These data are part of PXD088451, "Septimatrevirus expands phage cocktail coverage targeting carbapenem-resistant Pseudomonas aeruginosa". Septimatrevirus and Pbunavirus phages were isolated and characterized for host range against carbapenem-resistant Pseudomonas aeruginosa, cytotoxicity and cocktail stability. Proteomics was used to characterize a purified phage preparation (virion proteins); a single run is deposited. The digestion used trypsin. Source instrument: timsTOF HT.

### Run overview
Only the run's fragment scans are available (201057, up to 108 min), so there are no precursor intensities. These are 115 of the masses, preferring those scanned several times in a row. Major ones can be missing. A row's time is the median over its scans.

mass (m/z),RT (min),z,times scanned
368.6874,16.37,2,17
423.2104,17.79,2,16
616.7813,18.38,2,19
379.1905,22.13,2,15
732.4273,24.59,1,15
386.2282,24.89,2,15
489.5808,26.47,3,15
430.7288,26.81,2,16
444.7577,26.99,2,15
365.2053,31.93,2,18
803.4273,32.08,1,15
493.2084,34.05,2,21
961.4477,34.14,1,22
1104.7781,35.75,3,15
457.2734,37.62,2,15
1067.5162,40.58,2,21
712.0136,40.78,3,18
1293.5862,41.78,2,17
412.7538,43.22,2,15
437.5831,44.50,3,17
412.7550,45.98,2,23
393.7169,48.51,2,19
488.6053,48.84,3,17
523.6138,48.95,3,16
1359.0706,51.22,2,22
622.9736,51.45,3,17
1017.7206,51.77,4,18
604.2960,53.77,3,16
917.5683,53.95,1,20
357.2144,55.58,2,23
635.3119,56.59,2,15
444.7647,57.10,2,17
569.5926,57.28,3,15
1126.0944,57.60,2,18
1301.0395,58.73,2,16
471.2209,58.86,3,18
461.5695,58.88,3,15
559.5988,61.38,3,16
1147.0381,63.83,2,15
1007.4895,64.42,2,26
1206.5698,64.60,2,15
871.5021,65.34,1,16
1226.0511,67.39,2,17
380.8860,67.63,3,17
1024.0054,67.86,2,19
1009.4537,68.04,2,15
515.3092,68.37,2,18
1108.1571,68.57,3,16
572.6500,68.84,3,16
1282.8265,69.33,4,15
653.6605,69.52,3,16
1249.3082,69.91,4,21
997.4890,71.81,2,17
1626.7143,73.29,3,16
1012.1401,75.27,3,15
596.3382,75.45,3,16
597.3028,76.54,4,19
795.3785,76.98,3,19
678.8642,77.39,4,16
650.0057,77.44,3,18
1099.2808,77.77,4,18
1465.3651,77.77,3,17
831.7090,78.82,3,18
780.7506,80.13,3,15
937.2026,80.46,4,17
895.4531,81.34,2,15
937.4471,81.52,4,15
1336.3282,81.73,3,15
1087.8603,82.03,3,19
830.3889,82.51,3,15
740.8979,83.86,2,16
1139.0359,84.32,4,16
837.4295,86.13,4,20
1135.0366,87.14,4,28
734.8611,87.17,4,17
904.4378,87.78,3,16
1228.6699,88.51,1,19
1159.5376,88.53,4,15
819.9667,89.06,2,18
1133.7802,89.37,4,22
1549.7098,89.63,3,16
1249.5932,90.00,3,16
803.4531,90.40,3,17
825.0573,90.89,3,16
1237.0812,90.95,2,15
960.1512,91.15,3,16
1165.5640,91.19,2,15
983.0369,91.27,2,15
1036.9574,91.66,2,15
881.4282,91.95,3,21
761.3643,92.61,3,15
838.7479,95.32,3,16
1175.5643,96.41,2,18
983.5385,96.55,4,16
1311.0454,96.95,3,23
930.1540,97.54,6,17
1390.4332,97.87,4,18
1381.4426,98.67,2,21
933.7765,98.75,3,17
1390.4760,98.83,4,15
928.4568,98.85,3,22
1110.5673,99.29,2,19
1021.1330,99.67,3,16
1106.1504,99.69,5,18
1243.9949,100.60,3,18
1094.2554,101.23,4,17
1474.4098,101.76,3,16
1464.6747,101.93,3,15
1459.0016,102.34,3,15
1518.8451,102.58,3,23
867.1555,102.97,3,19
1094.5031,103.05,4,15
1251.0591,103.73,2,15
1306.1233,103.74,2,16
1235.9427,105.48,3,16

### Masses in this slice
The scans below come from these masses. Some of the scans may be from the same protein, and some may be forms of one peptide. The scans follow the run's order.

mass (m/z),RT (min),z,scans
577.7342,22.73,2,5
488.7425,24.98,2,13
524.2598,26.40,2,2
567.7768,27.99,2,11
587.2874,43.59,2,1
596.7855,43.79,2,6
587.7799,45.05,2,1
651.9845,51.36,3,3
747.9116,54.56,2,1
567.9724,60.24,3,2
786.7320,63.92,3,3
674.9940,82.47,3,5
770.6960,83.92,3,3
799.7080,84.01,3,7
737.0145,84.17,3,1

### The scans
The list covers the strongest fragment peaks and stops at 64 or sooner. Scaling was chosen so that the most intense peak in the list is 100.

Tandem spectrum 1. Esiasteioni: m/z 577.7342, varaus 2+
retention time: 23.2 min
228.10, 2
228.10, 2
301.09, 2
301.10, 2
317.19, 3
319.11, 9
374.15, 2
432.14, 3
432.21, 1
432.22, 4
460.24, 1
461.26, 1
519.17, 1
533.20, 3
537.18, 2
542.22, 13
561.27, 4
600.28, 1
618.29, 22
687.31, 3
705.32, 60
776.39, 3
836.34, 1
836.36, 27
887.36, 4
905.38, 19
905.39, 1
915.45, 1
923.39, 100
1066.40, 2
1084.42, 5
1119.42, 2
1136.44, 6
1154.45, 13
Fragment matches: 301.09: b3-H2O | 317.19: y3 | 319.11: b3 | 432.14: b4-H2O | 432.22: y4 | 519.17: b5-H2O | 533.20: y10-H2O^2 | 537.18: b5 | 542.22: y10^2 | 561.27: y5 | 600.28: y6-H2O | 618.29: y6 | 687.31: y7-H2O | 705.32: y7 | 836.36: y8 | 905.38: y9-H2O | 923.39: y9 | 1066.40: y10-NH3 | 1154.45: prec
Proposed peptide: AC[+57.0215]SMSGEDAAR
Assignment confidence: almost certain, 99%

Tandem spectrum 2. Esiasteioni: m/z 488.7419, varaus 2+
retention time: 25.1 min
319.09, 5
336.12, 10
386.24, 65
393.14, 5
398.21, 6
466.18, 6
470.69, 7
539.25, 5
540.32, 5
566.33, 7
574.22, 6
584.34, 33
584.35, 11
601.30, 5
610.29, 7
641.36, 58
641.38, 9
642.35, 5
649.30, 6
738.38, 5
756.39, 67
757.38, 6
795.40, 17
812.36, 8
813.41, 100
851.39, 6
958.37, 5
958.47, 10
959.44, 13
Fragment matches: 336.12: b3 | 386.24: y4 | 393.14: b4 | 398.21: y9-H2O^2 | 566.33: y6-H2O | 584.34: y6 | 641.36: y7 | 738.38: y8-H2O | 756.39: y8 | 795.40: y9-H2O | 812.36: b9-H2O | 813.41: y9
Proposed peptide: YGDGPTPAAK
Assignment confidence: almost certain, 99%

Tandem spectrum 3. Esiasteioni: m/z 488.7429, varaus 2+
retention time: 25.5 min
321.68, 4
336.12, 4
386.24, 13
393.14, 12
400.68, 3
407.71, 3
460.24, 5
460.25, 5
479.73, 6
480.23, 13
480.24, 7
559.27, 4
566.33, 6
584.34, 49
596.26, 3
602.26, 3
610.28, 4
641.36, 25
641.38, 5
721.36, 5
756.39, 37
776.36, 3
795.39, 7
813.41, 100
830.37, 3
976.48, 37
The same precursor as scan 2 and at about the same time. The peaks in common include that scan's b3, b4, y4, y6, y7, y8 and y9.
Fragment matches: 336.12: b3 | 386.24: y4 | 393.14: b4 | 479.73: prec-H2O^2 | 480.23: prec-NH3^2 | 566.33: y6-H2O | 584.34: y6 | 641.36: y7 | 756.39: y8 | 795.39: y9-H2O | 813.41: y9 | 830.37: b9 | 976.48: prec
Proposed peptide: YGDGPTPAAK
Assignment confidence: almost certain, 99%

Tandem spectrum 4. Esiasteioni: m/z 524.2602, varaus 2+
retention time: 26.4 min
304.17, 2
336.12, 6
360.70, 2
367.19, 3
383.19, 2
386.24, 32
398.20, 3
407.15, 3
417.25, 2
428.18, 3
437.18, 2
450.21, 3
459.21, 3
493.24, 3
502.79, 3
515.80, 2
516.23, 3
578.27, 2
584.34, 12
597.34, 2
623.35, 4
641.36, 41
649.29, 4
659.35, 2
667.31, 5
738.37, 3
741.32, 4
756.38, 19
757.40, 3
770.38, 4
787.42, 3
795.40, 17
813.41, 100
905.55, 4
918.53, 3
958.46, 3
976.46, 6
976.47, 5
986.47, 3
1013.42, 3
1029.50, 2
Relative to scan 3, this peptide measures about 71.03 Da heavier. The peaks in common include that scan's y4, y6, y7, y8 and y9. Shifted by that mass: scan 3's b3 to 407.15 (b4 here).
Fragment matches: 336.12: int YGD | 367.19: int PTPA | 386.24: y4 | 398.20: y9-H2O^2 | 407.15: b4 | 584.34: y6 | 623.35: y7-H2O | 641.36: y7 | 738.37: y8-H2O | 741.32: b8-H2O | 756.38: y8 | 795.40: y9-H2O | 813.41: y9 | 958.46: y10-H2O | 976.47: y10
Proposed peptide: AYGDGPTPAAK
Assignment confidence: almost certain, 99%

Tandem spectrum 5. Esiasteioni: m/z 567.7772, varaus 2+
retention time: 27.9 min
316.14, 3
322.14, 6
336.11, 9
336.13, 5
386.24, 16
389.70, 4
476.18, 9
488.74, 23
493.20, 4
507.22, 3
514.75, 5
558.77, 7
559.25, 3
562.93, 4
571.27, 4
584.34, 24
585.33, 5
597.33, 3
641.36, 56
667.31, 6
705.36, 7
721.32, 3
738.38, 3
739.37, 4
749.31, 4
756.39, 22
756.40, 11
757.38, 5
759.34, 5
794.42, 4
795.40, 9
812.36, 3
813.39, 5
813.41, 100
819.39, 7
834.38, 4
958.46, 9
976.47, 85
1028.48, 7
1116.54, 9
Compared with scan 4, this peptide measures about 87.03 Da heavier. Shared peaks include that scan's y4, y6, y7, y8, y9 and y10.
Fragment matches: 322.14: b3 | 386.24: y4 | 476.18: b5-H2O | 488.74: y10^2 | 558.77: prec-H2O^2 | 584.34: y6 | 641.36: y7 | 721.32: a8 | 738.38: y8-H2O | 749.31: b8 | 756.39: y8 | 795.40: y9-H2O | 813.41: y9 | 958.46: y10-H2O | 976.47: y10
Proposed peptide: SAYGDGPTPAAK
Assignment confidence: almost certain, 99%

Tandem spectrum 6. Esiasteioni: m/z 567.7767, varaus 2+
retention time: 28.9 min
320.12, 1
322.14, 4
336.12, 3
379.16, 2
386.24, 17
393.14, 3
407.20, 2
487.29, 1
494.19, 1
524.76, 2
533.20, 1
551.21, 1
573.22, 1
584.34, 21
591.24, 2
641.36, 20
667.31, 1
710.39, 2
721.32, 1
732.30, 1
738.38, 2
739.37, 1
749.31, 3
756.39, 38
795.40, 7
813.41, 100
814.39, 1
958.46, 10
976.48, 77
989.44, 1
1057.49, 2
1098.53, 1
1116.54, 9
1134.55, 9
The same precursor as scan 5. Recurring here: scan 5's b3, b8, y4, y6, y7, y8, y9 and y10.
Fragment matches: 322.14: b3 | 336.12: int YGD | 379.16: b4 | 386.24: y4 | 393.14: int YGDG | 407.20: y9^2 | 487.29: y5 | 494.19: b5 | 533.20: b6-H2O | 551.21: b6 | 584.34: y6 | 641.36: y7 | 721.32: a8 | 738.38: y8-H2O | 739.37: y8-NH3 | 749.31: b8 | 756.39: y8 | 795.40: y9-H2O | 813.41: y9 | 958.46: y10-H2O | 976.48: y10 | 1134.55: prec
Proposed peptide: SAYGDGPTPAAK
Assignment confidence: almost certain, 99%

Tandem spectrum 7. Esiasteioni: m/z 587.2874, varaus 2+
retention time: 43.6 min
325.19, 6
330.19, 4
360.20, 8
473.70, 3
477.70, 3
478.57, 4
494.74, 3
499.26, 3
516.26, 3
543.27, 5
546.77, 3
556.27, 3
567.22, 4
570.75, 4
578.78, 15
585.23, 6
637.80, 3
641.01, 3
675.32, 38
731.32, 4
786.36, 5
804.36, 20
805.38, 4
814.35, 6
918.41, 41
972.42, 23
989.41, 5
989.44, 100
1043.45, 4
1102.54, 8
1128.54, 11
Fragment matches: 360.20: y3 | 499.26: b5 | 578.78: prec-NH3^2 | 675.32: y6 | 786.36: y7-H2O | 804.36: y7 | 918.41: y8 | 972.42: y9-NH3 | 989.44: y9 | 1102.54: y10
Proposed peptide: AIANED[-18.0106]AFNAR
Assignment confidence: more likely than not, 80%

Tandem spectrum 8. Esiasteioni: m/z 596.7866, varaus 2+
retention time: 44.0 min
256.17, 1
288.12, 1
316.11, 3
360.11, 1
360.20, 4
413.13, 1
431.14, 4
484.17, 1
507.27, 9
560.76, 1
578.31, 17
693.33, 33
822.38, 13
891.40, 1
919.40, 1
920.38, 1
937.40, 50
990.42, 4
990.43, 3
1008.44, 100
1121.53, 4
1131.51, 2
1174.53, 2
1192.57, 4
Fragment matches: 256.17: b3 | 316.11: int AN[+0.9840]E | 360.11: int N[+0.9840]ED | 360.20: y3 | 431.14: int AN[+0.9840]ED | 507.27: y4 | 578.31: y5 | 693.33: y6 | 822.38: y7 | 919.40: y8-H2O | 920.38: y8-NH3 | 937.40: y8 | 990.43: y9-H2O | 1008.44: y9 | 1121.53: y10 | 1192.57: prec
Proposed peptide: AIAN[+0.9840]EDAFNAR
Assignment confidence: almost certain, 99%

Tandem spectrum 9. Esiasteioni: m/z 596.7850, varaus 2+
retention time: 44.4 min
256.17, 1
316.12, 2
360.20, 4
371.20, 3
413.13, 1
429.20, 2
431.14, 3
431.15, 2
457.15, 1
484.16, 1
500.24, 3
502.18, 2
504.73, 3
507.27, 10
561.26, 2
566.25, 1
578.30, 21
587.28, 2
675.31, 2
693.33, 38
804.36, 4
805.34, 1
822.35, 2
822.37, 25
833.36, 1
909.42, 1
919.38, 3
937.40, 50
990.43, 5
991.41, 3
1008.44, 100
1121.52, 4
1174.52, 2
The same precursor as scan 8 and at about the same time. Recurring here: that scan's y3, y4, y5, y6, y7, y8, y9 and y10.
Fragment matches: 256.17: b3 | 316.12: int AN[+0.9840]E | 360.20: y3 | 371.20: b4 | 429.20: int IAN[+0.9840]E | 431.14: int AN[+0.9840]ED | 500.24: b5 | 504.73: y9^2 | 507.27: y4 | 561.26: y10^2 | 578.30: y5 | 675.31: y6-H2O | 693.33: y6 | 804.36: y7-H2O | 805.34: y7-NH3 | 822.37: y7 | 833.36: b8 | 919.38: y8-H2O | 937.40: y8 | 990.43: y9-H2O | 991.41: y9-NH3 | 1008.44: y9 | 1121.52: y10
Proposed peptide: AIAN[+0.9840]EDAFNAR
Assignment confidence: almost certain, 99%

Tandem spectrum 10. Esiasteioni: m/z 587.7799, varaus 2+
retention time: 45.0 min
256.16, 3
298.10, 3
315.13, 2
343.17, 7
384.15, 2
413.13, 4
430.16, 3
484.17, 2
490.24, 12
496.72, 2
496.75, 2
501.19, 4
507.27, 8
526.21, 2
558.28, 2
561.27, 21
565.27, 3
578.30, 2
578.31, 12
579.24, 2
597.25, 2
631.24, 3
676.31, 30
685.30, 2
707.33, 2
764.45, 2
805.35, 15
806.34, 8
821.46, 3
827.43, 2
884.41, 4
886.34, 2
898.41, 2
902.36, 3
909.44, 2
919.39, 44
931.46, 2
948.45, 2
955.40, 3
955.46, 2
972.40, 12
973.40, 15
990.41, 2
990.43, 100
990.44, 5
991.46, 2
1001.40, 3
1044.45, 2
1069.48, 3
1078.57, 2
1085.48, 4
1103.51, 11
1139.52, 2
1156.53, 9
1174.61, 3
Fragment matches: none made
Proposed peptide: unidentified

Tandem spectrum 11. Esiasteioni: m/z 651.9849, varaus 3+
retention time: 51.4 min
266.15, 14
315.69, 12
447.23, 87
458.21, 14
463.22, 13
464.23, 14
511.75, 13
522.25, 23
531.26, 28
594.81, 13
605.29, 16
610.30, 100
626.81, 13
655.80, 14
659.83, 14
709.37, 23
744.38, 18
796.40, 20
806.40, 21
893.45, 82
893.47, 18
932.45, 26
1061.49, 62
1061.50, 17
Fragment matches: 447.23: y8^2 | 458.21: b9-NH3^2 | 463.22: y4 | 511.75: y9^2 | 522.25: b10-H2O^2 | 610.30: y5 | 709.37: y6 | 744.38: b7 | 796.40: y7 | 893.45: y8 | 932.45: b9 | 1061.50: b10
Proposed peptide: TSK[+57.0215]PSVSGMEPSVFSSNR
Assignment confidence: less likely, 30%
Other possibilities: [+57.0215]-TSKPSVSGMEPSVFSSNR (less likely, 5%)
Localization is not certain.

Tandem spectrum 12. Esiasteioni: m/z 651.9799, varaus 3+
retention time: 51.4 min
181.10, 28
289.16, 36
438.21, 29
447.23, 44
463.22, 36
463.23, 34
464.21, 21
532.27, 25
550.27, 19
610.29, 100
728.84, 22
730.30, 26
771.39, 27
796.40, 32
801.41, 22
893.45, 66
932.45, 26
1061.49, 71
Fragment matches: 289.16: y2 | 447.23: y8^2 | 610.29: y5 | 796.40: y7 | 801.41: b8 | 893.45: y8 | 932.45: b9 | 1061.49: b10
Proposed peptide: TSK[+57.0215]PSVSGMEPSVFSSNR
Assignment confidence: less likely, 30%
Other possibilities: [+57.0215]-TSKPSVSGMEPSVFSSNR (less likely, 5%)
Localization is not certain.

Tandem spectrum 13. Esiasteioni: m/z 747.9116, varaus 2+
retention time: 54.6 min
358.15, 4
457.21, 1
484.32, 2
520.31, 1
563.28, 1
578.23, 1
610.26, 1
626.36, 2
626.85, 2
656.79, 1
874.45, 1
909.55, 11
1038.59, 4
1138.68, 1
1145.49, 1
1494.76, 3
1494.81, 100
Fragment matches: 358.15: b3 | 457.21: b4 | 484.32: y4 | 626.36: y11^2 | 909.55: y8 | 1038.59: y9 | 1494.81: prec
Proposed peptide: GWNVEPEKAPVIR
Assignment confidence: highly likely, 90%

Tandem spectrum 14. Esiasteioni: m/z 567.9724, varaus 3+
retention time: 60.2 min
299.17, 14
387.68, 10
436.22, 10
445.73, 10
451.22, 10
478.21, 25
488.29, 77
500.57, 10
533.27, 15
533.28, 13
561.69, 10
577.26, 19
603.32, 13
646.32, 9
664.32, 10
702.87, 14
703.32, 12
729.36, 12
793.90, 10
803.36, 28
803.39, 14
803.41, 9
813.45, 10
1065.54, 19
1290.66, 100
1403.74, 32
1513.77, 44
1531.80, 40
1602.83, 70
Fragment matches: 299.17: b3 | 436.22: b8-H2O^2 | 478.21: int PQHD | 488.29: y4 | 533.27: y9^2 | 603.32: y5 | 813.45: y7 | 1065.54: y9 | 1290.66: y11 | 1403.74: y12 | 1513.77: y13-H2O | 1531.80: y13 | 1602.83: y14
Proposed peptide: VAQIPQHDPLDPMIK
Assignment confidence: almost certain, 99%

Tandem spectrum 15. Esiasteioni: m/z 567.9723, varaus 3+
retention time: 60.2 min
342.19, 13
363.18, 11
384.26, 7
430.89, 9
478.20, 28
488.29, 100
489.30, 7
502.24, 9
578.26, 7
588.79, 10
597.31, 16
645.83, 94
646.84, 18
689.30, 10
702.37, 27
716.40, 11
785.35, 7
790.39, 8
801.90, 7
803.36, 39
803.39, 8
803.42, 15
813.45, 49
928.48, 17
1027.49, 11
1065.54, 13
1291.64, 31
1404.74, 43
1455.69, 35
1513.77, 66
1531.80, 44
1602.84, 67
The same precursor as scan 14 and at about the same time. Recurring here: scan 14's y4, y7, y9, y13 and y14.
Fragment matches: 363.18: int PQH | 478.20: int PQHD | 488.29: y4 | 588.79: y10-NH3^2 | 597.31: y10^2 | 645.83: y11^2 | 702.37: y12^2 | 716.40: y6 | 813.45: y7 | 928.48: y8 | 1065.54: y9 | 1531.80: y13 | 1602.84: y14
Proposed peptide: VAQIPQHDPLDPMIK
Assignment confidence: almost certain, 99%

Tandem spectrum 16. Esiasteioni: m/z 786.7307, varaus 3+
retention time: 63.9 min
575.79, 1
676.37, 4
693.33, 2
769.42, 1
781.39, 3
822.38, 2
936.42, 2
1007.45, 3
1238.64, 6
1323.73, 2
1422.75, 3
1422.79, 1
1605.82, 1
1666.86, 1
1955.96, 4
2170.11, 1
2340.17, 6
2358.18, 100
Fragment matches: 575.79: b10-NH3^2 | 676.37: b12^2 | 693.33: y6 | 822.38: y7 | 936.42: y8 | 1007.45: y9 | 1238.64: b11 | 1422.75: b13 | 1955.96: y17 | 2170.11: y19 | 2358.18: prec
Proposed peptide: TSTIHVDVEK[+57.0215]AIANEDAFNAR
Assignment confidence: less likely, 20%
Other possibilities: TSTIH[+57.0215]VDVEKAIANEDAFNAR (less likely, 15%)
Localization is not certain.

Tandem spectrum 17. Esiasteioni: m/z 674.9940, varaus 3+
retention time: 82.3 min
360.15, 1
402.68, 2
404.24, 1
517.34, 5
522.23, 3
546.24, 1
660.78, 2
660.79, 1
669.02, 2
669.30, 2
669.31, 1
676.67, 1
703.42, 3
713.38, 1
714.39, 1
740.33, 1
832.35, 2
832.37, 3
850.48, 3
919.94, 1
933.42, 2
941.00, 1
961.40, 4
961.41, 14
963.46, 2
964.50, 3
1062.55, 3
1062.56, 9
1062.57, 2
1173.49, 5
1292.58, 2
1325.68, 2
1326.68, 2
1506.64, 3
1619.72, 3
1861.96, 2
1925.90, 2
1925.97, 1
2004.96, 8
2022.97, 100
Fragment matches: 360.15: int PDF | 404.24: y4 | 517.34: y5 | 522.23: b5 | 546.24: int PDFW | 660.78: b11^2 | 669.30: b6 | 669.31: prec-NH3^3 | 703.42: y6 | 832.37: b7 | 850.48: y7 | 919.94: y15^2 | 933.42: a8 | 961.41: b8 | 963.46: y16^2 | 1062.56: y9 | 1173.49: b10 | 1506.64: b12 | 1619.72: b13 | 1925.90: y16 | 2022.97: prec
Proposed peptide: PSAEHFYEPDFWIISGK
Assignment confidence: almost certain, 99%

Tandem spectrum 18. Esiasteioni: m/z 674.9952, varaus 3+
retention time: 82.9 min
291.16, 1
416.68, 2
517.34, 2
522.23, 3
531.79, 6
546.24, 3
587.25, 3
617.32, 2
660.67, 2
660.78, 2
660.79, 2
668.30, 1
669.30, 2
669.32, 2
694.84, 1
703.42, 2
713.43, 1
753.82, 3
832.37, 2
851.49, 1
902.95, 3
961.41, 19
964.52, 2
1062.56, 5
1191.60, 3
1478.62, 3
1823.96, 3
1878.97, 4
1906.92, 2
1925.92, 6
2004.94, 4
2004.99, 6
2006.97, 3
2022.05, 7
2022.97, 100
The same precursor as scan 17. Shared peaks include that scan's b6, b7, b8, b11^2, y5, y6, y9 and y16.
Fragment matches: 291.16: y3 | 416.68: b7^2 | 517.34: y5 | 522.23: b5 | 531.79: y9^2 | 546.24: int PDFW | 587.25: b10^2 | 660.78: b11^2 | 669.30: b6 | 669.32: prec-NH3^3 | 703.42: y6 | 753.82: b12^2 | 832.37: b7 | 961.41: b8 | 1062.56: y9 | 1191.60: y10 | 1925.92: y16 | 2022.97: prec
Proposed peptide: PSAEHFYEPDFWIISGK
Assignment confidence: almost certain, 99%

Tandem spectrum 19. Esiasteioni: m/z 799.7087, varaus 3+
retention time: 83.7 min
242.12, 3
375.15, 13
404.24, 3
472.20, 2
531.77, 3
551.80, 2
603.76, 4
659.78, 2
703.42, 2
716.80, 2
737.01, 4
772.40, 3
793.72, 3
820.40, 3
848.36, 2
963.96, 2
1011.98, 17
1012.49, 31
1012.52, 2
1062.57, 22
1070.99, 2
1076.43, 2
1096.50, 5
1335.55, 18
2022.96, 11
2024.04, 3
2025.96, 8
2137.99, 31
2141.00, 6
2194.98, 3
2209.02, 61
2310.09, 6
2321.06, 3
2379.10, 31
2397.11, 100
Compared with scan 18, the neutral mass is about 374.14 Da heavier. Shared peaks include that scan's y6, y9 and y9^2. Shifted by that mass, divided by the ion's charge: that scan's b7^2 to 603.76 (b11^2 here), b8 to 1335.55 (b12 here).
Fragment matches: 242.12: b3-H2O | 375.15: b4 | 404.24: y4 | 472.20: b5 | 531.77: y9^2 | 603.76: b11^2 | 703.42: y6 | 716.80: b13^2 | 737.01: y19^3 | 772.40: int PDFWII | 1011.98: y17^2 | 1012.49: y17^2 isotope | 1062.57: y9 | 1096.50: y19-NH3^2 | 1335.55: b12 | 2022.96: y17 | 2137.99: y18 | 2209.02: y19 | 2310.09: y20 | 2397.11: prec
Proposed peptide: STADPSAEHFYEPDFWIISGK
Assignment confidence: almost certain, 99%

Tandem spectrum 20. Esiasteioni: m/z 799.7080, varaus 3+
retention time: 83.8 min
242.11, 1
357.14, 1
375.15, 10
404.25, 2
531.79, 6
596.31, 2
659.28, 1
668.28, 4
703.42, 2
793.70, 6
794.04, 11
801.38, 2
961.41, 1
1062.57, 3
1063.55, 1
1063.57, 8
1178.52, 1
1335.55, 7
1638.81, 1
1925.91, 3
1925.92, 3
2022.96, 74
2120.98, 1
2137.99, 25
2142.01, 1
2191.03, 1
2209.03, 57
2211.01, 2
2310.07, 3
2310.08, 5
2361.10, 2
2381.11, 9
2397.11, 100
Same precursor as scan 19 and at about the same time. Shared peaks include that scan's y4, y6, y9, y9^2, y17, y18, y19 and y20.
Fragment matches: 242.11: b3-H2O | 357.14: b4-H2O | 375.15: b4 | 404.25: y4 | 531.79: y9^2 | 596.31: y10^2 | 659.28: b12-H2O^2 | 668.28: b12^2 | 703.42: y6 | 793.70: prec-H2O^3 | 794.04: prec-NH3^3 | 1062.57: y9 | 1335.55: b12 | 1638.81: y13 | 1925.91: y16 | 2022.96: y17 | 2120.98: y18-NH3 | 2137.99: y18 | 2191.03: y19-H2O | 2209.03: y19 | 2310.07: y20 | 2397.11: prec
Proposed peptide: STADPSAEHFYEPDFWIISGK
Assignment confidence: almost certain, 99%

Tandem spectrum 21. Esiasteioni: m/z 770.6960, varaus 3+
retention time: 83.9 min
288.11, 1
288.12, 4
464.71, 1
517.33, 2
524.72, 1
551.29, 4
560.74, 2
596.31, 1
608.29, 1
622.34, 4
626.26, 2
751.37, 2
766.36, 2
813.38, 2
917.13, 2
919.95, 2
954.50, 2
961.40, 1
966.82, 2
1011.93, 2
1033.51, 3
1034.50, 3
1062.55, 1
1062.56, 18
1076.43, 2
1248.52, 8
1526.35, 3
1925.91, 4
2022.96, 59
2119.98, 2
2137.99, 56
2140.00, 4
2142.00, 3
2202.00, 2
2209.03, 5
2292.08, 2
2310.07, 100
Relative to scan 20, the neutral mass is about 87.04 Da lighter. Recurring here: scan 20's y9, y10^2, y16, y17, y18 and y19. Moved by the same mass: scan 20's b4 to 288.12 (b3 here), b12 to 1248.52 (b11 here).
Fragment matches: 288.12: b3 | 517.33: y5 | 596.31: y10^2 | 751.37: y12^2 | 919.95: y15^2 | 1062.56: y9 | 1248.52: b11 | 1925.91: y16 | 2022.96: y17 | 2119.98: y18-H2O | 2137.99: y18 | 2209.03: y19 | 2310.07: prec
Proposed peptide: TADPSAEHFYEPDFWIISGK
Assignment confidence: highly likely, 90%

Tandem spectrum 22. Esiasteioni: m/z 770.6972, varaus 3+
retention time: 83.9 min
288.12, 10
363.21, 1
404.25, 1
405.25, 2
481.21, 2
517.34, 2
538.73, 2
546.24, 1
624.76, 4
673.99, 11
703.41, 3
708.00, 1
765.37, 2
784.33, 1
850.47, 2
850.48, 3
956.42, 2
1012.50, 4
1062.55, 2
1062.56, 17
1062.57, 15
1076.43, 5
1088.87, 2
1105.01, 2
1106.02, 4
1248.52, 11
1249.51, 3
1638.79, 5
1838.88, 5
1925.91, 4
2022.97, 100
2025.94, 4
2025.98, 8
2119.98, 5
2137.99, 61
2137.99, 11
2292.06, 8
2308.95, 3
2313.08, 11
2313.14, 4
The same precursor as scan 21 and at about the same time. Shared peaks include that scan's b3, b11, y5, y9, y16, y17 and y18.
Fragment matches: 288.12: b3 | 404.25: y4 | 517.34: y5 | 624.76: b11^2 | 703.41: y6 | 850.48: y7 | 956.42: b9 | 1062.56: y9 | 1105.01: y19^2 | 1248.52: b11 | 1638.79: y13 | 1838.88: y15 | 1925.91: y16 | 2022.97: y17 | 2119.98: y18-H2O | 2137.99: y18
Proposed peptide: TADPSAEHFYEPDFWIISGK
Assignment confidence: almost certain, 99%

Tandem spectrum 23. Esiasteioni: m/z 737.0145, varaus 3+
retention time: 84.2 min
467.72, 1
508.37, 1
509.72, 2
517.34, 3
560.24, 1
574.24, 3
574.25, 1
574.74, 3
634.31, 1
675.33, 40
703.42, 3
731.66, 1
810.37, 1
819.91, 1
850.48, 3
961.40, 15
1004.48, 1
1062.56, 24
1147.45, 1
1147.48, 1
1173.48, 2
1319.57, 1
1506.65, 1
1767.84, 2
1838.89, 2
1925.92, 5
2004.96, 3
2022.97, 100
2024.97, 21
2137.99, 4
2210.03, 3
Relative to scan 21, the neutral mass is about 101.04 Da lighter. Recurring here: that scan's y5, y9, y16, y17 and y18. Moved by the same mass: that scan's b11 to 1147.48 (b10 here).
Fragment matches: 509.72: b9^2 | 517.34: y5 | 574.24: b10^2 | 574.74: b10^2 isotope | 703.42: y6 | 819.91: y13^2 | 850.48: y7 | 1062.56: y9 | 1147.48: b10 | 1767.84: y14 | 1838.89: y15 | 1925.92: y16 | 2004.96: y17-H2O | 2022.97: y17 | 2137.99: y18
Proposed peptide: ADPSAEHFYEPDFWIISGK
Assignment confidence: almost certain, 99%

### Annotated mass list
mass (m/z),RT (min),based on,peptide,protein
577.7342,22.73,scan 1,AC[+57.0215]SMSGEDAAR,Uncharacterized protein (A0A6M4B9T0)
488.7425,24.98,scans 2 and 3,YGDGPTPAAK,Uncharacterized protein (A0A6M4B9T0)
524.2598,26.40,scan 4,AYGDGPTPAAK,Uncharacterized protein (A0A6M4B9T0)
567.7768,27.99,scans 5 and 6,SAYGDGPTPAAK,Uncharacterized protein (A0A6M4B9T0)
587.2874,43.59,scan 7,AIANED[-18.0106]AFNAR (uncertain),"a variant or close relative of Uncharacterized protein (A0A6M4B9T0), if the peptide is right"
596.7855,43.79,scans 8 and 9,AIAN[+0.9840]EDAFNAR,a variant or close relative of Uncharacterized protein (A0A6M4B9T0)
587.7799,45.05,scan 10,no label,-
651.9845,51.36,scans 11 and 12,TSK[+57.0215]PSVSGMEPSVFSSNR (only a guess),"a variant or close relative of Uncharacterized protein (A0A6M4B9T0), if the peptide is right"
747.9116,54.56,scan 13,GWNVEPEKAPVIR,Uncharacterized protein (A0A6M4B9T0)
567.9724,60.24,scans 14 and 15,VAQIPQHDPLDPMIK,Uncharacterized protein (A0A6M4B9T0)
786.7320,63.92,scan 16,TSTIHVDVEK[+57.0215]AIANEDAFNAR (only a guess),"a variant or close relative of Uncharacterized protein (A0A6M4B9T0), if the peptide is right"
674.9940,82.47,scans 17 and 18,PSAEHFYEPDFWIISGK,a variant or close relative of Uncharacterized protein (A0A6M4B9T0)
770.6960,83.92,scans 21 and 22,TADPSAEHFYEPDFWIISGK,a variant or close relative of Uncharacterized protein (A0A6M4B9T0)
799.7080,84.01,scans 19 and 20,STADPSAEHFYEPDFWIISGK,a variant or close relative of Uncharacterized protein (A0A6M4B9T0)
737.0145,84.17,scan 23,ADPSAEHFYEPDFWIISGK,a variant or close relative of Uncharacterized protein (A0A6M4B9T0)

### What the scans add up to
- Scans 1, 2, 3, 4, 5, 6, 8, 9, 13, 14, 15, 17, 18, 19, 20, 21, 22 and 23: 11 peptides of Uncharacterized protein (A0A6M4B9T0, Pseudomonas phage Epa15) or of its close relatives. Scans 7, 11, 12 and 16 may belong here too.